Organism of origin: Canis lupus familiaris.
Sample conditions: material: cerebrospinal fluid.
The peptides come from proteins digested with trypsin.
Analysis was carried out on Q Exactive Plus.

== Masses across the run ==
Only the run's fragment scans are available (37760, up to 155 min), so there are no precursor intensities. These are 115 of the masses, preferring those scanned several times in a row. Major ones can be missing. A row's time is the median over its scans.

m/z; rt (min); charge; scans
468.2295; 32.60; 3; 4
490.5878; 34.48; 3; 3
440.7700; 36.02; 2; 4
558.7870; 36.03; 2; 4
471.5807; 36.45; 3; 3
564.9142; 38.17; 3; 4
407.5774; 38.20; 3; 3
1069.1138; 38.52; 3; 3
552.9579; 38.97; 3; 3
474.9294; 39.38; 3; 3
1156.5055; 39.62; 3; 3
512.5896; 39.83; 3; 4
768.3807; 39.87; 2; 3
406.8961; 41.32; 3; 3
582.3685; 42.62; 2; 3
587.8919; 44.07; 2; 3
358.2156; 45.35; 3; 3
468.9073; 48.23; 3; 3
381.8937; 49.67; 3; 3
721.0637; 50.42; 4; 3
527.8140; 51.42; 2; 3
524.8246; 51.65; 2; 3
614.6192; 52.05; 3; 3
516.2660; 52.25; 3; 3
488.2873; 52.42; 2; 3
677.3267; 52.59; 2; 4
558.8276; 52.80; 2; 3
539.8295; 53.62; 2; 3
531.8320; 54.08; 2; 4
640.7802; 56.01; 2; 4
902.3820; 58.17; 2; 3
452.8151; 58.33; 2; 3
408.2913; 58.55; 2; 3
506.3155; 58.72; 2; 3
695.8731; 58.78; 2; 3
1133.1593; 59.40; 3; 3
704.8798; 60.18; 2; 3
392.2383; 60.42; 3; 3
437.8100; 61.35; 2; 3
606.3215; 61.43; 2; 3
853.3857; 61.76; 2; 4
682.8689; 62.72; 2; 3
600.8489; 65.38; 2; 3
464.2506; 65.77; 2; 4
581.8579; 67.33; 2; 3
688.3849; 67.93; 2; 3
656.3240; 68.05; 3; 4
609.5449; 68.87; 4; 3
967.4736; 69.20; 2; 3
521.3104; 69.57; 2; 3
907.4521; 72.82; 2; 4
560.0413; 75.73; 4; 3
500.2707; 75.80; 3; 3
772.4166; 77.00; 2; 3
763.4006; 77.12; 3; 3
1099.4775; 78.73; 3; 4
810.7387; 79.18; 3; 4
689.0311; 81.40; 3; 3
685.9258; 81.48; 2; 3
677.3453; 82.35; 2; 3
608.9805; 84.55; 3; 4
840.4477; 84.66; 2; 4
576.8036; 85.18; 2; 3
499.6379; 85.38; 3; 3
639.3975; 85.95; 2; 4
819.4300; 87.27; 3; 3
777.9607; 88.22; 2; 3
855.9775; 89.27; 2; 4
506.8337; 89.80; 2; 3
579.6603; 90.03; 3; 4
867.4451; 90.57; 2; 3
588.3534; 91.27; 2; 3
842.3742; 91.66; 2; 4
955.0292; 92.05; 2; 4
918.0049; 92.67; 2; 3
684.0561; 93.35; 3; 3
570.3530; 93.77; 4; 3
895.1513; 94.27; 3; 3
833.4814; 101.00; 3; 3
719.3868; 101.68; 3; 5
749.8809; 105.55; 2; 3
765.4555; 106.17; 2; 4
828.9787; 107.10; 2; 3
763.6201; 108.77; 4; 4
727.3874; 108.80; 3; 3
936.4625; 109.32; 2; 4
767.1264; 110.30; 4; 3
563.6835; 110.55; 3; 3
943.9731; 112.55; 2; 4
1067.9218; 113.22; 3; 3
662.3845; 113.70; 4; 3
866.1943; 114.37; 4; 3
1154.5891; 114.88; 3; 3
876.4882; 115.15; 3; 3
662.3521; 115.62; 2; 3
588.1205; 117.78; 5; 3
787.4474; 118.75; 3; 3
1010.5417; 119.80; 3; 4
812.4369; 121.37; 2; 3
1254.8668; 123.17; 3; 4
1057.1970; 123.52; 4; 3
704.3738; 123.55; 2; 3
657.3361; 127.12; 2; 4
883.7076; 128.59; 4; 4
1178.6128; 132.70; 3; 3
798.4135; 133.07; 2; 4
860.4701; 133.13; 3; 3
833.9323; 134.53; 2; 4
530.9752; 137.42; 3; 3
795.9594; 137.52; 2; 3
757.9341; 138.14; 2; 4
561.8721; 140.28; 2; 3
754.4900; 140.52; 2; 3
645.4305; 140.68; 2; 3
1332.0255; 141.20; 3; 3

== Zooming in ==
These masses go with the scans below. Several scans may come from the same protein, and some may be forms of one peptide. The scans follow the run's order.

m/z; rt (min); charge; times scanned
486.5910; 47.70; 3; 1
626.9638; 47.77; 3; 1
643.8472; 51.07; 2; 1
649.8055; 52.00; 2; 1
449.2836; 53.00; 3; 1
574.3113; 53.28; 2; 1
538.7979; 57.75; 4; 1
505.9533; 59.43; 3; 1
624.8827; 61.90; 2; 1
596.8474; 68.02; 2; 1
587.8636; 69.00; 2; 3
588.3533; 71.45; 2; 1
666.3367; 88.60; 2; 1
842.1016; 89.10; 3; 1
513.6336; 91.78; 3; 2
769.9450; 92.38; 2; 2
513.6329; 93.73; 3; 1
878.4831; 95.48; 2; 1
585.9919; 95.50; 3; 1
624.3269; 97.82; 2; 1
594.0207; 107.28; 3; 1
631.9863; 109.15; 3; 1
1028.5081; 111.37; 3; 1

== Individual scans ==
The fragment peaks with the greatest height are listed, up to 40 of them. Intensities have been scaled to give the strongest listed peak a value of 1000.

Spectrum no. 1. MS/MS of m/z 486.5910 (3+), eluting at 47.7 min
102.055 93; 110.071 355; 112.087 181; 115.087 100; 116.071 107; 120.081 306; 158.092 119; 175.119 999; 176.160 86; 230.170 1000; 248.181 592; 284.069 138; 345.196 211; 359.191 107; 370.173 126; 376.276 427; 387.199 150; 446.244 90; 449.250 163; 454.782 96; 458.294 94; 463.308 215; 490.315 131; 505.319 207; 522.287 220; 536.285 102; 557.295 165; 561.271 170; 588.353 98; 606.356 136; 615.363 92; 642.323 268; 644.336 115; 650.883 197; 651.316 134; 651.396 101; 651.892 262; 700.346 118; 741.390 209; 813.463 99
Candidates: {"[+229.1629]-DTDRPSGIPDR": "moderate"}
Peak annotations: 230.17 [intact tag]; 175.12 [y1]; 642.32 [b10²⁺]; 345.20 [b1]; 741.39 [y7]; 112.09 [immonium R-NH3]; 561.27 [b3]; 449.25 [y8²⁺]; 387.20 [y3]; 370.17 [y3-NH3]; 158.09 [y1-NH3]; 700.35 [b4-NH3]; 644.34 [y6]; 359.19 [b4²⁺]; 536.29 [b8²⁺]; 446.24 [b2]

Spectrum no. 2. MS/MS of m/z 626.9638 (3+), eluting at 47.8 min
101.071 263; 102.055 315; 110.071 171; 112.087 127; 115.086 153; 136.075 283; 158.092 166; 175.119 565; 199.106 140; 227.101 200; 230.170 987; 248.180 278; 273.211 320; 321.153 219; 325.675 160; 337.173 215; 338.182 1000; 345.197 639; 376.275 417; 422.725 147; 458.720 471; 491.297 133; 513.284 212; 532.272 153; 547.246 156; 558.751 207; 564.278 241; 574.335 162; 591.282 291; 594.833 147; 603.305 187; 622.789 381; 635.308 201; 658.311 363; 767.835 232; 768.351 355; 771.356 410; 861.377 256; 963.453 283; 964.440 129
Candidates: {"[+229.1629]-N[+0.9840]GRDQDAEQAPEYR": "very strong"}
From: Myelin oligodendrocyte glycoprotein (MOG, A0A8C0YW77)
Peak annotations: 338.18 [y2]; 230.17 [intact tag]; 345.20 [b1]; 175.12 [y1]; 458.72 [b6²⁺]; 771.36 [b12²⁺]; 622.79 [b9²⁺]; 658.31 [b10²⁺]; 102.06 [immonium E]; 963.45 [y8]; 136.08 [immonium Y]; 101.07 [immonium Q]; 564.28 [y4]; 321.15 [y2-NH3]; 337.17 [b4²⁺]; 635.31 [y5]; 227.10 [int(PE)]; 158.09 [y1-NH3]; 547.25 [y4-NH3]; 199.11 [int(PE-CO)]; 112.09 [immonium R-NH3]

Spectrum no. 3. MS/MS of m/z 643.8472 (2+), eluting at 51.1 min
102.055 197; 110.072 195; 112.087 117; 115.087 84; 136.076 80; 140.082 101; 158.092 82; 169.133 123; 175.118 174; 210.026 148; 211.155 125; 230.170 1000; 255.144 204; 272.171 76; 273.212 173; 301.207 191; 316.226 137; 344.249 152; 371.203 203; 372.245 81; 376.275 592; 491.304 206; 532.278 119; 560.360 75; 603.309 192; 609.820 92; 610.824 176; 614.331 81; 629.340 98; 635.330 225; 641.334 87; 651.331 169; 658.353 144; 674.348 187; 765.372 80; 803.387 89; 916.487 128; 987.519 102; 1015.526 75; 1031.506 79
Candidates: {"RVDTVSPPYPR": "very strong"}
From: Vitronectin (VTN, A0A8C0T6T8)
Peak annotations: 635.33 [parent-NH3²⁺]; 255.14 [y2-NH3]; 371.20 [b3]; 175.12 [y1]; 658.35 [b6]; 916.49 [y8]; 112.09 [immonium R-NH3]; 987.52 [a9]; 629.34 [y5]; 158.09 [y1-NH3]; 136.08 [immonium Y]; 1031.51 [y9]; 272.17 [y2]; 1015.53 [b9]

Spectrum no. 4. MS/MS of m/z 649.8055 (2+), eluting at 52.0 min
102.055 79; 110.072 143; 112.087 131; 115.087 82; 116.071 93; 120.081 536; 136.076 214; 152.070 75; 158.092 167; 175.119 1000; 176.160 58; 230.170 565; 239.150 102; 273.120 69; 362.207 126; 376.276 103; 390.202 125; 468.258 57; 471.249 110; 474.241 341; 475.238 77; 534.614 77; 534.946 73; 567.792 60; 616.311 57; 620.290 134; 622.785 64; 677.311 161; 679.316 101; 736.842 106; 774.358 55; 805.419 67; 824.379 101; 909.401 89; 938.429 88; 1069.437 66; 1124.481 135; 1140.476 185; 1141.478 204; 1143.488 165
Candidates: {"[+229.1629]-C[+57.0215]TEGFNADR": "very strong"}
From: Vitronectin (VTN, A0A8C0T6T8)
Peak annotations: 175.12 [y1]; 230.17 [intact tag]; 120.08 [immonium F]; 158.09 [y1-NH3]; 677.31 [b4]; 1124.48 [b8]; 620.29 [b3]; 112.09 [immonium R-NH3]; 362.21 [a1]; 390.20 [b1]; 824.38 [b5]; 679.32 [y6]; 909.40 [y8]; 938.43 [b6]; 102.06 [immonium E]; 273.12 [y2-NH3]

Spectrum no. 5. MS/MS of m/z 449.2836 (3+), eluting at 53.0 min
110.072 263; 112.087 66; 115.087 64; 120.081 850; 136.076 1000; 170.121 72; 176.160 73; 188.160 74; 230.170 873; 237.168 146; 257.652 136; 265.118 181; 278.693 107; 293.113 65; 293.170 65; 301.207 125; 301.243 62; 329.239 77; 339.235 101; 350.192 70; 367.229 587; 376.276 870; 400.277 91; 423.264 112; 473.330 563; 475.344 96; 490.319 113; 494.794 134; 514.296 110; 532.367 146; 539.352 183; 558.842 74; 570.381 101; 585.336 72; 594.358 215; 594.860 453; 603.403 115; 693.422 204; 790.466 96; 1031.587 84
Candidates: {"[+229.1629]-AVRPGYPK[+229.1629]": "very strong"}
From: Vitronectin (VTN, A0A8C0T6T8)
Peak annotations: 136.08 [immonium Y]; 230.17 [intact tag]; 376.28 [y1]; 473.33 [y2]; 539.35 [b3-NH3]; 237.17 [y2²⁺]; 301.21 [b1]; 278.69 [b3²⁺]; 790.47 [y5]; 400.28 [b2]; 112.09 [immonium R-NH3]

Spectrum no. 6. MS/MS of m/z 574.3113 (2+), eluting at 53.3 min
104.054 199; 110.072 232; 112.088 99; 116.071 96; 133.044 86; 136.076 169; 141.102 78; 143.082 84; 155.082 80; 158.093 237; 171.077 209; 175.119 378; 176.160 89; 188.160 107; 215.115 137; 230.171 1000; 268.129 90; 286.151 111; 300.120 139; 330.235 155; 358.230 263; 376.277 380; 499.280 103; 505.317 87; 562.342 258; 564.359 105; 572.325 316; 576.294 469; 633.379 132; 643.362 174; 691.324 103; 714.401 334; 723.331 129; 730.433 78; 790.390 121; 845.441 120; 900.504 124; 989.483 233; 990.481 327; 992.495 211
Candidates: {"[+229.1629]-QVDAAMAGR": "strong"}
From: Vitronectin (VTN, A0A8C0T6T8)
Peak annotations: 230.17 [intact tag]; 576.29 [y6]; 175.12 [y1]; 714.40 [b5]; 572.33 [b3]; 358.23 [b1]; 158.09 [y1-NH3]; 104.05 [immonium M]; 643.36 [b4]; 330.24 [a1]; 215.12 [y2-NH3]; 790.39 [y8]; 845.44 [b6]; 286.15 [y3-NH3]; 691.32 [y7]; 112.09 [immonium R-NH3]

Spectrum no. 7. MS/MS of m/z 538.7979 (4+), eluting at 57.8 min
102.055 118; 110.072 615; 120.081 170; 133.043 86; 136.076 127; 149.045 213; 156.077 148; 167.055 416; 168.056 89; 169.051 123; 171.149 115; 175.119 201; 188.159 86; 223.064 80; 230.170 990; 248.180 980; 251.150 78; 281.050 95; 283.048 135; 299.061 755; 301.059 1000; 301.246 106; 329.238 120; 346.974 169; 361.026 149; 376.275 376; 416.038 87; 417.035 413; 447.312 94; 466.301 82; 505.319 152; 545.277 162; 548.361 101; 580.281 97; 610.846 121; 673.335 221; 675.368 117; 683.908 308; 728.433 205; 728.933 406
Candidates: no reliable match

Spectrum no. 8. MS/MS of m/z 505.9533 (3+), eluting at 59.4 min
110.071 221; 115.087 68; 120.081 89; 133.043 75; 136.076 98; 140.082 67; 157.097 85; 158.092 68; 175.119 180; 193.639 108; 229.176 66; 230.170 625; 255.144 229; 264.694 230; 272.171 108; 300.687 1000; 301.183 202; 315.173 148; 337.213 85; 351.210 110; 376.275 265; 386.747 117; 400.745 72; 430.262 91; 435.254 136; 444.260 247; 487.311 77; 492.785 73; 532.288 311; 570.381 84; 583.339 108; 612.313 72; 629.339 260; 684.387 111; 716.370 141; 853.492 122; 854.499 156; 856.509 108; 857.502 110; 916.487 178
Compared with scan 3, the neutral mass is about 229.16 Da heavier. The peaks in common include that scan's y1, y2, y5 and y8.
Candidates: {"[+229.1629]-RVDTVSPPYPR": "very strong"}
From: Vitronectin (VTN, A0A8C0T6T8)
Peak annotations: 300.69 [b3²⁺]; 230.17 [intact tag]; 532.29 [y4]; 629.34 [y5]; 444.26 [b6²⁺]; 255.14 [y2-NH3]; 175.12 [y1]; 916.49 [y8]; 315.17 [y5²⁺]; 716.37 [y6]; 435.25 [b6-H2O²⁺]; 684.39 [b4-NH3]; 351.21 [b4²⁺]; 272.17 [y2]; 193.64 [b1²⁺]; 583.34 [b3-NH3]; 136.08 [immonium Y]; 492.79 [b7²⁺]; 400.75 [b5²⁺]; 612.31 [y5-NH3]; 158.09 [y1-NH3]

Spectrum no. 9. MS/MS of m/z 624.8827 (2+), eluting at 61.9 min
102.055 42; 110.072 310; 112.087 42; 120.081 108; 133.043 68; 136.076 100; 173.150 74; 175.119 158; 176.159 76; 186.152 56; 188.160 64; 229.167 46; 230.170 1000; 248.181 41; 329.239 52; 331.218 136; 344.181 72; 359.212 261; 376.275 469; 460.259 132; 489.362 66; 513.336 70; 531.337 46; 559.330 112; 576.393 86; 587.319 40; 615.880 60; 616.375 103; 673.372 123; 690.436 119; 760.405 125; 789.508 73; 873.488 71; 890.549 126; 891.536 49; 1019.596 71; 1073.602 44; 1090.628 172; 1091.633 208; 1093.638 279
Candidates: {"[+229.1629]-ETVNSLK[+229.1629]": "very strong"}
From: Fibroleukin (FGL2, A0A8C0STT2)
Peak annotations: 230.17 [intact tag]; 376.28 [y1]; 359.21 [b1]; 331.22 [a1]; 460.26 [b2]; 890.55 [y6]; 760.41 [b5]; 673.37 [b4]; 690.44 [y4]; 559.33 [b3]; 616.38 [parent-NH3²⁺]; 576.39 [y3]; 789.51 [y5]; 873.49 [b6]; 489.36 [y2]; 615.88 [parent-H2O²⁺]; 531.34 [a3]; 102.06 [immonium E]

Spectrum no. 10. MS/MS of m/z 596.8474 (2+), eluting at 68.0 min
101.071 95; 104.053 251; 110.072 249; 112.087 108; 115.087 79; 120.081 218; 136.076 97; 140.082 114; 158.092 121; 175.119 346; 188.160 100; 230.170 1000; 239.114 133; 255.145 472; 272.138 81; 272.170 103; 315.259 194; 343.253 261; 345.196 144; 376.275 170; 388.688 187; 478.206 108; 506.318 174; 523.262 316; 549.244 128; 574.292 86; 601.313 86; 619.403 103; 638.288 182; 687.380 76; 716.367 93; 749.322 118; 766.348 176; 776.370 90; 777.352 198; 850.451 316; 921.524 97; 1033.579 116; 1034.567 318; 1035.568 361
Candidates: {"[+229.1629]-IYISGSAPR": "very strong"}
From: Vitronectin (VTN, A0A8C0T6T8)
Peak annotations: 230.17 [intact tag]; 255.15 [y2-NH3]; 175.12 [y1]; 850.45 [y8]; 343.25 [b1]; 315.26 [a1]; 506.32 [b2]; 158.09 [y1-NH3]; 112.09 [immonium R-NH3]; 272.17 [y2]; 619.40 [b3]; 921.52 [b7]; 136.08 [immonium Y]; 574.29 [y6]; 687.38 [y7]

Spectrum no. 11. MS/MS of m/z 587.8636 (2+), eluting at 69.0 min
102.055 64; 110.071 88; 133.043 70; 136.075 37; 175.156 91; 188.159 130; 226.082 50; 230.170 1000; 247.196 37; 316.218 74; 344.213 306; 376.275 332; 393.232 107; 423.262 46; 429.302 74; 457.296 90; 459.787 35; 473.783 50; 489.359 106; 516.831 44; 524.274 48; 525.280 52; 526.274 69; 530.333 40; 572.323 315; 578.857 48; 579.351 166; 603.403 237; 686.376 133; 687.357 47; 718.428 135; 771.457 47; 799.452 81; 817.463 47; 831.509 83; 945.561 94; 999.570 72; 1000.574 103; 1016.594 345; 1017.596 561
Candidates: {"[+229.1629]-NLDGGLK[+229.1629]": "weak", "[+229.1629]-NLGDGLK[+229.1629]": "very weak"}
Peak annotations, taking the likeliest candidate: 230.17 [intact tag]; 376.28 [y1]; 572.32 [b3]; 344.21 [b1]; 603.40 [y4]; 579.35 [parent-NH3²⁺]; 718.43 [y5]; 489.36 [y2]; 457.30 [b2]; 831.51 [y6]; 799.45 [b6]; 429.30 [a2]; 316.22 [a1]; 578.86 [parent-H2O²⁺]; 771.46 [a6]

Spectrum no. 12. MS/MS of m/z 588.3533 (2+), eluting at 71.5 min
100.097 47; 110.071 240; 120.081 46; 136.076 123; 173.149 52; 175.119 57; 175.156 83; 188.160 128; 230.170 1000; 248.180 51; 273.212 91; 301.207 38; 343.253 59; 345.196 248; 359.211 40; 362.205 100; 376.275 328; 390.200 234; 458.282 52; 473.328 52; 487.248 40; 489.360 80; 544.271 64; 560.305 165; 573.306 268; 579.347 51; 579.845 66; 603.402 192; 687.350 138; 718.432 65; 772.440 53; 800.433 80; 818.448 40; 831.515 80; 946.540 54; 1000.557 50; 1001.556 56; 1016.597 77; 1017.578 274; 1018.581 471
Candidates: {"[+229.1629]-N[+0.9840]LDGGLK[+229.1629]": "very weak", "[+229.1629]-N[+0.9840]LGDGLK[+229.1629]": "very weak"}
Peak annotations, taking the likeliest candidate: 230.17 [intact tag]; 376.28 [y1]; 573.31 [b3]; 345.20 [b1]; 603.40 [y4]; 687.35 [b5]; 831.52 [y6]; 800.43 [b6]; 489.36 [y2]; 579.85 [parent-NH3²⁺]; 718.43 [y5]; 772.44 [a6]; 458.28 [b2]; 579.35 [parent-H2O²⁺]

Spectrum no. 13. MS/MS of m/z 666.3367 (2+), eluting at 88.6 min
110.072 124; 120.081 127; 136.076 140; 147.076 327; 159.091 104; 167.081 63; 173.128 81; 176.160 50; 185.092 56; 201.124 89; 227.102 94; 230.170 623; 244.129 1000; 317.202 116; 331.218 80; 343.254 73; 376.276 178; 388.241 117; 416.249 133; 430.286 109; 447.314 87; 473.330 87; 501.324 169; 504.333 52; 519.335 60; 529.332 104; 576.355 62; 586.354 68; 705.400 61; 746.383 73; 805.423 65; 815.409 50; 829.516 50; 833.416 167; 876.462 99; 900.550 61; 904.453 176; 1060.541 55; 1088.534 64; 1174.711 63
Candidates: {"[+229.1629]-WLGC[+57.0215]SAPSPQ": "very strong"}
From: Vitronectin (VTN, A0A8C0T6T8)
Peak annotations: 244.13 [y2]; 230.17 [intact tag]; 147.08 [y1]; 904.45 [b6]; 833.42 [b5]; 416.25 [b1]; 529.33 [b2]; 159.09 [immonium W]; 876.46 [a6]; 227.10 [y2-NH3]; 746.38 [b4]; 586.35 [b3]; 805.42 [a5]; 1088.53 [b8]; 167.08 [int(PS-H2O)]; 185.09 [int(PS)]; 1060.54 [a8]; 815.41 [b5-H2O]

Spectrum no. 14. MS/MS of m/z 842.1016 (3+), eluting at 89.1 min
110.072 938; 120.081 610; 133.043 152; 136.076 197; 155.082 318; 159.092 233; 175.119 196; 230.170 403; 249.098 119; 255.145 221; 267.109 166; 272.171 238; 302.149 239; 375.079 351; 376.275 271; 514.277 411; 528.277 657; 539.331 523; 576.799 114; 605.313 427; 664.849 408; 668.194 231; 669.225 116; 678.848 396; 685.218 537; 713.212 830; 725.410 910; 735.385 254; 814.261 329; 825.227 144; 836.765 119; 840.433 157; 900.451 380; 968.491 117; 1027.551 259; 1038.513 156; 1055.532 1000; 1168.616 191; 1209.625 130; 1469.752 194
Candidates: {"[+229.1629]-NRPSGGAGEPGFISQDWPGLPR": "very strong"}
From: Vitronectin (VTN, A0A8C0T6T8)
Peak annotations: 1055.53 [b9]; 725.41 [y6]; 528.28 [b9²⁺]; 120.08 [immonium F]; 539.33 [y5]; 605.31 [b11²⁺]; 230.17 [intact tag]; 678.85 [b12²⁺]; 900.45 [b16²⁺]; 155.08 [int(PG)]; 1027.55 [a9]; 735.39 [b13²⁺]; 302.15 [int(PGF)]; 272.17 [y2]; 159.09 [immonium W]; 255.15 [y2-NH3]; 175.12 [y1]; 1469.75 [b13]; 1168.62 [y10]; 840.43 [y7]; 1038.51 [b9-NH3]; 1209.63 [b11]; 968.49 [y8]; 576.80 [b10²⁺]

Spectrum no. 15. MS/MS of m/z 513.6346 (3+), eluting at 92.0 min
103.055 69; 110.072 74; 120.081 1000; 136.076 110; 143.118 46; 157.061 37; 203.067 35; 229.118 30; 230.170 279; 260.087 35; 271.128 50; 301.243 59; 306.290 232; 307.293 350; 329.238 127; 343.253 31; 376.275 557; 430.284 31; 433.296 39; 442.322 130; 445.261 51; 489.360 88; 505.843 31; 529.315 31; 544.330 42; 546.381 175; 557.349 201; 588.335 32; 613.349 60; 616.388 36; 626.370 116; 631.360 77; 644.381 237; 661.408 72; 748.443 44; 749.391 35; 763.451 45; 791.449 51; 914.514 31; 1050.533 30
Candidates: {"[+229.1629]-VLNSFSDGLK[+229.1629] with an M+1 precursor": "strong"}
From: Hemoglobin subunit beta (HBB, P60524) (or a close relative)
Peak annotations: 120.08 [immonium F]; 376.28 [y1]; 230.17 [intact tag]; 644.38 [y4-NH3]; 546.38 [y3]; 442.32 [b2]; 329.24 [b1]; 626.37 [b4-NH3]; 489.36 [y2]; 661.41 [y4]; 301.24 [a1]; 748.44 [y5]; 260.09 [int(SDG)]; 203.07 [int(SD)]

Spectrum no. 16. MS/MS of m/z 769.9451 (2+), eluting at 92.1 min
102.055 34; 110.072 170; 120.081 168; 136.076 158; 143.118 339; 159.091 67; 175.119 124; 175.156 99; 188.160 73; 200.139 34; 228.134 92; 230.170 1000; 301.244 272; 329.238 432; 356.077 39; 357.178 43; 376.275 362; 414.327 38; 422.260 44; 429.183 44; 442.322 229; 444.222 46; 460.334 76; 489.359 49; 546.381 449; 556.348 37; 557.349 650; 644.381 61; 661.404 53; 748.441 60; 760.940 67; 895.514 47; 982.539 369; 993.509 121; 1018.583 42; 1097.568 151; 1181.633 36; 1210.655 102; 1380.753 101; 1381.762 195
Candidates: {"[+229.1629]-VTPTYSDGLK[+229.1629]": "weak", "[+229.1629]-TVPTYSDGLK[+229.1629]": "very weak"}
Peak annotations, taking the likeliest candidate: 230.17 [intact tag]; 546.38 [y3]; 329.24 [b1]; 376.28 [y1]; 301.24 [a1]; 136.08 [immonium Y]; 993.51 [b7]; 1210.66 [y9]; 760.94 [parent-H2O²⁺]; 644.38 [y4-NH3]; 748.44 [y5]; 661.40 [y4]; 489.36 [y2]

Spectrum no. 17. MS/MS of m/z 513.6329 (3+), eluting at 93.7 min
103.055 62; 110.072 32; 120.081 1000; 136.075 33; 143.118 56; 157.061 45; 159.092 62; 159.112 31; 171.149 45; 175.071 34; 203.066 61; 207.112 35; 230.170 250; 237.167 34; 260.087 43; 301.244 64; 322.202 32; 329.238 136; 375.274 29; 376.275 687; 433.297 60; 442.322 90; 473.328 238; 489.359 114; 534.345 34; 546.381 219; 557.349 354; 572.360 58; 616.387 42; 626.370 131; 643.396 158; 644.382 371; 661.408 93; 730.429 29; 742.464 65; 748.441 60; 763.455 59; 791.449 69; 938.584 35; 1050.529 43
Candidates: {"[+229.1629]-TVPTYSDGLK[+229.1629]": "strong"}
From: Kinetochore associated 1 (KNTC1, A0A8C0TV46)
Peak annotations: 376.28 [y1]; 644.38 [y4-NH3]; 230.17 [intact tag]; 546.38 [y3]; 643.40 [y4-H2O]; 489.36 [y2]; 661.41 [y4]; 791.45 [b5]; 748.44 [y5]; 763.46 [a5]; 1050.53 [b8]; 260.09 [int(SDG)]; 136.08 [immonium Y]; 322.20 [y4-H2O²⁺]; 730.43 [y5-H2O]

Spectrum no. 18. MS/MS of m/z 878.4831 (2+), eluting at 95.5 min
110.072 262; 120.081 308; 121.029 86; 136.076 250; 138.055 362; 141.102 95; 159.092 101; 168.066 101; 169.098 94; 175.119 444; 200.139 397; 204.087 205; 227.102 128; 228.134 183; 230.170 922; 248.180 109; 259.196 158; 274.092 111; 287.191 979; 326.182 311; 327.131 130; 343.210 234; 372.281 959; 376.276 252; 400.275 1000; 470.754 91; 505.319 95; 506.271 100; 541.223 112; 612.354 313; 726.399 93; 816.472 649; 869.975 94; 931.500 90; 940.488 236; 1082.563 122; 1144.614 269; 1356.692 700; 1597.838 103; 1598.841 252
Candidates: {"[+229.1629]-GIPDNVDAAFALPAR": "very strong"}
From: Vitronectin (VTN, A0A8C0T6T8)
Peak annotations: 400.28 [b2]; 287.19 [b1]; 372.28 [a2]; 230.17 [intact tag]; 1356.69 [y13]; 816.47 [y8]; 175.12 [y1]; 612.35 [b4]; 326.18 [y3-NH3]; 120.08 [immonium F]; 1144.61 [y11]; 940.49 [b7]; 343.21 [y3]; 259.20 [a1]; 327.13 [int(PDN)]; 1082.56 [b9]; 541.22 [int(PDNVD)]; 141.10 [int(PA-CO)]; 169.10 [int(PA)]; 869.98 [parent-NH3²⁺]; 726.40 [b5]; 931.50 [y9]

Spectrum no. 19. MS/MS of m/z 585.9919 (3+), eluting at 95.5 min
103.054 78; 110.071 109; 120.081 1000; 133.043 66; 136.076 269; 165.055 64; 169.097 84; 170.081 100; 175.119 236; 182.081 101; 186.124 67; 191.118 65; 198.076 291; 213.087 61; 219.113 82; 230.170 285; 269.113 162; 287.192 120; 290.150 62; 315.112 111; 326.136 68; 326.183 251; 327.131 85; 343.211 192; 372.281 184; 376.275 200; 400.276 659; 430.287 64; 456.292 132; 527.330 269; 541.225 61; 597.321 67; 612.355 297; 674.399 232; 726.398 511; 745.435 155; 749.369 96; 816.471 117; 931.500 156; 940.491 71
The same neutral mass as scan 18, at another charge and at about the same time. Shared peaks include that scan's b2, b4, b5, b7, y1, y3, y8 and y9.
Candidates: {"[+229.1629]-GIPDNVDAAFALPAR": "very strong"}
From: Vitronectin (VTN, A0A8C0T6T8)
Peak annotations: 120.08 [immonium F]; 400.28 [b2]; 726.40 [b5]; 612.36 [b4]; 230.17 [intact tag]; 527.33 [y5]; 326.18 [y3-NH3]; 175.12 [y1]; 674.40 [y6]; 343.21 [y3]; 372.28 [a2]; 931.50 [y9]; 745.44 [y7]; 456.29 [y4]; 287.19 [b1]; 816.47 [y8]; 327.13 [int(PDN)]; 169.10 [int(PA)]; 219.11 [int(AF)]; 940.49 [b7]; 191.12 [int(AF-CO)]; 290.15 [int(AAF)]; 541.23 [int(PDNVD)]; 213.09 [int(PD)]

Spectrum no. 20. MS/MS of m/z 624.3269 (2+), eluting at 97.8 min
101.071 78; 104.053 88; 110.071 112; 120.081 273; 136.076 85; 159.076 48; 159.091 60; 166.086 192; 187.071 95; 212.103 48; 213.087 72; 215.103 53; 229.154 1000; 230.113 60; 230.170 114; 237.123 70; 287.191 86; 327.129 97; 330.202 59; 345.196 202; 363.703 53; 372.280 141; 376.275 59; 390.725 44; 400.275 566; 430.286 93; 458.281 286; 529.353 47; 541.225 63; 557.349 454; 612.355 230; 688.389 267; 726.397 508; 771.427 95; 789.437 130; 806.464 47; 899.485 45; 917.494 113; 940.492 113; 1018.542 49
Compared with scan 18, this peptide measures about 508.31 Da lighter. Shared peaks include scan 18's b1, b2, b4, b5 and b7.
Candidates: {"[+229.1629]-GIPDNVDAAF": "very strong"}
From: Vitronectin (VTN, A0A8C0T6T8)
Peak annotations: 400.28 [b2]; 726.40 [b5]; 120.08 [immonium F]; 612.36 [b4]; 166.09 [y1]; 372.28 [a2]; 230.17 [intact tag]; 940.49 [b7]; 327.13 [int(PDN)]; 287.19 [b1]; 237.12 [y2]; 541.23 [int(PDNVD)]

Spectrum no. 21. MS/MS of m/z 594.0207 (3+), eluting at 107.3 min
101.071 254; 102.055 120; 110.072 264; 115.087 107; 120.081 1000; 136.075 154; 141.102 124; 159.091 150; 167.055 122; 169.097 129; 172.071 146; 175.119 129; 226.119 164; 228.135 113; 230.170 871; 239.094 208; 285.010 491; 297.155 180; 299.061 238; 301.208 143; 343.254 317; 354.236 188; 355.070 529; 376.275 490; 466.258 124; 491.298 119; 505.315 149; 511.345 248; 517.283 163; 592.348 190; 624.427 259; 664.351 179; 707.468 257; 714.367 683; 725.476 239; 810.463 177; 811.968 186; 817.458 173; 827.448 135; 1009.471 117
Candidates: {"[+229.1629]-LPALTVQLPAQWGR with an M+1 precursor": "very strong"}
From: Fibroleukin (FGL2, A0A8C0STT2)
Peak annotations: 230.17 [intact tag]; 714.37 [y6]; 343.25 [b1]; 624.43 [b4]; 707.47 [b5-H2O]; 101.07 [immonium Q]; 511.35 [b3]; 725.48 [b5]; 297.16 [int(PAQ)]; 159.09 [immonium W]; 827.45 [y7]; 175.12 [y1]

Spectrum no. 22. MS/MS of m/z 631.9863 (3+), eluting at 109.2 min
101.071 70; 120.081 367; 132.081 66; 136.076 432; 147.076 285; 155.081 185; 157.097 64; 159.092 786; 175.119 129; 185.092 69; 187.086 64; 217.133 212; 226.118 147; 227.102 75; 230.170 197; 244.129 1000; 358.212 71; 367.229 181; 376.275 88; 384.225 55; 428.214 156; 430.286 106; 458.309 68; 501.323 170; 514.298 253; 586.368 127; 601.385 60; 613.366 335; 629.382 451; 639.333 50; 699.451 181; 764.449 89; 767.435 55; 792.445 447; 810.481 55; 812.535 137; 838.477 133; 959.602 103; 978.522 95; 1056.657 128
Against scan 13, this peptide measures about 562.28 Da heavier. Recurring here: scan 13's y1 and y2. Shifted by that mass: scan 13's b1 to 978.52 (b6 here).
Candidates: {"[+229.1629]-SIAQYWLGC[+57.0215]SAPSPQ": "very strong"}
From: Vitronectin (VTN, A0A8C0T6T8)
Peak annotations: 244.13 [y2]; 159.09 [immonium W]; 629.38 [b4]; 792.45 [b5]; 136.08 [immonium Y]; 147.08 [y1]; 230.17 [intact tag]; 501.32 [b3]; 428.21 [y4]; 226.12 [y2-H2O]; 430.29 [b2]; 978.52 [b6]; 764.45 [a5]; 227.10 [y2-NH3]; 101.07 [immonium Q]; 185.09 [int(PS)]; 157.10 [int(PS-CO)]; 601.39 [a4]
Probable second peptide in the scan: [+229.1629]-HFVPGAPFLLQALVR [z=3] - 175.12 [y1]; 458.31 [y4]; 514.30 [b2]; 586.37 [y5]; 613.37 [b3]; 699.45 [y6]; 767.44 [b5]; 812.54 [y7]; 838.48 [b6]; 959.60 [y8]; 1056.66 [y9]

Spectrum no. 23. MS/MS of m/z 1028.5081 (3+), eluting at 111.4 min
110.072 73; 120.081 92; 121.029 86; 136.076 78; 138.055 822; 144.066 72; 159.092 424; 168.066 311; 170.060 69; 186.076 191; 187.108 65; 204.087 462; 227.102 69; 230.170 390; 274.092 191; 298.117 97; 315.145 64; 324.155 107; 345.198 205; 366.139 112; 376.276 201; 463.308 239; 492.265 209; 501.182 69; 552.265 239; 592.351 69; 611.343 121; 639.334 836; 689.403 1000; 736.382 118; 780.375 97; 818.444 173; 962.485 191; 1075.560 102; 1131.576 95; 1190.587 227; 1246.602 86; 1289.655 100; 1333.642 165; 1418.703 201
Candidates: unassigned

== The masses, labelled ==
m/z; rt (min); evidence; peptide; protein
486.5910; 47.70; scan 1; [+229.1629]-DTDRPSGIPDR (uncertain); -
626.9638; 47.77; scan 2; [+229.1629]-N[+0.9840]GRDQDAEQAPEYR; MOG
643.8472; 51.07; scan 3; RVDTVSPPYPR; VTN
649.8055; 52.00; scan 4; [+229.1629]-C[+57.0215]TEGFNADR; VTN
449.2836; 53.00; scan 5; [+229.1629]-AVRPGYPK[+229.1629]; VTN
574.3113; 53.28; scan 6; [+229.1629]-QVDAAMAGR; VTN
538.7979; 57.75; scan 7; unassigned; -
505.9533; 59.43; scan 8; [+229.1629]-RVDTVSPPYPR; VTN
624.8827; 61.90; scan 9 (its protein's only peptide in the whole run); [+229.1629]-ETVNSLK[+229.1629]; FGL2 (rests on one peptide)
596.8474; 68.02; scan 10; [+229.1629]-IYISGSAPR; VTN
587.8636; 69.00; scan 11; [+229.1629]-NLDGGLK[+229.1629] (only a guess); -
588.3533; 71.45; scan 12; [+229.1629]-N[+0.9840]LDGGLK[+229.1629] (only a guess); -
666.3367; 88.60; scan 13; [+229.1629]-WLGC[+57.0215]SAPSPQ; VTN
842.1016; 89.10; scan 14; [+229.1629]-NRPSGGAGEPGFISQDWPGLPR; VTN
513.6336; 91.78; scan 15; [+229.1629]-VLNSFSDGLK[+229.1629] with an M+1 precursor; HBB (or a close relative)
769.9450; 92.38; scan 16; [+229.1629]-VTPTYSDGLK[+229.1629] (only a guess); -
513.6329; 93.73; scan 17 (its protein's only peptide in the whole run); [+229.1629]-TVPTYSDGLK[+229.1629]; KNTC1 (rests on one peptide)
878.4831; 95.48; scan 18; [+229.1629]-GIPDNVDAAFALPAR; VTN
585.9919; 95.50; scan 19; [+229.1629]-GIPDNVDAAFALPAR; VTN
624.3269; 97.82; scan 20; [+229.1629]-GIPDNVDAAF; VTN
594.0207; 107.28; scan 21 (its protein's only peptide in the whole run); [+229.1629]-LPALTVQLPAQWGR with an M+1 precursor; FGL2 (rests on one peptide)
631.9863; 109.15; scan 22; [+229.1629]-SIAQYWLGC[+57.0215]SAPSPQ; VTN
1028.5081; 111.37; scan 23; unassigned; -

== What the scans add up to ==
- Scans 3, 4, 5, 6, 8, 10, 13, 14, 18, 19, 20 and 22: 10 peptides of Vitronectin (VTN, A0A8C0T6T8). These scans cover residues 28-36, 180-187, 242-256, 316-355 and 445-470 of its 470 residues.
- Scans 9 and 21: 2 peptides of Fibroleukin (FGL2, A0A8C0STT2). These scans cover residues 62-75 and 88-94 of its 441 residues.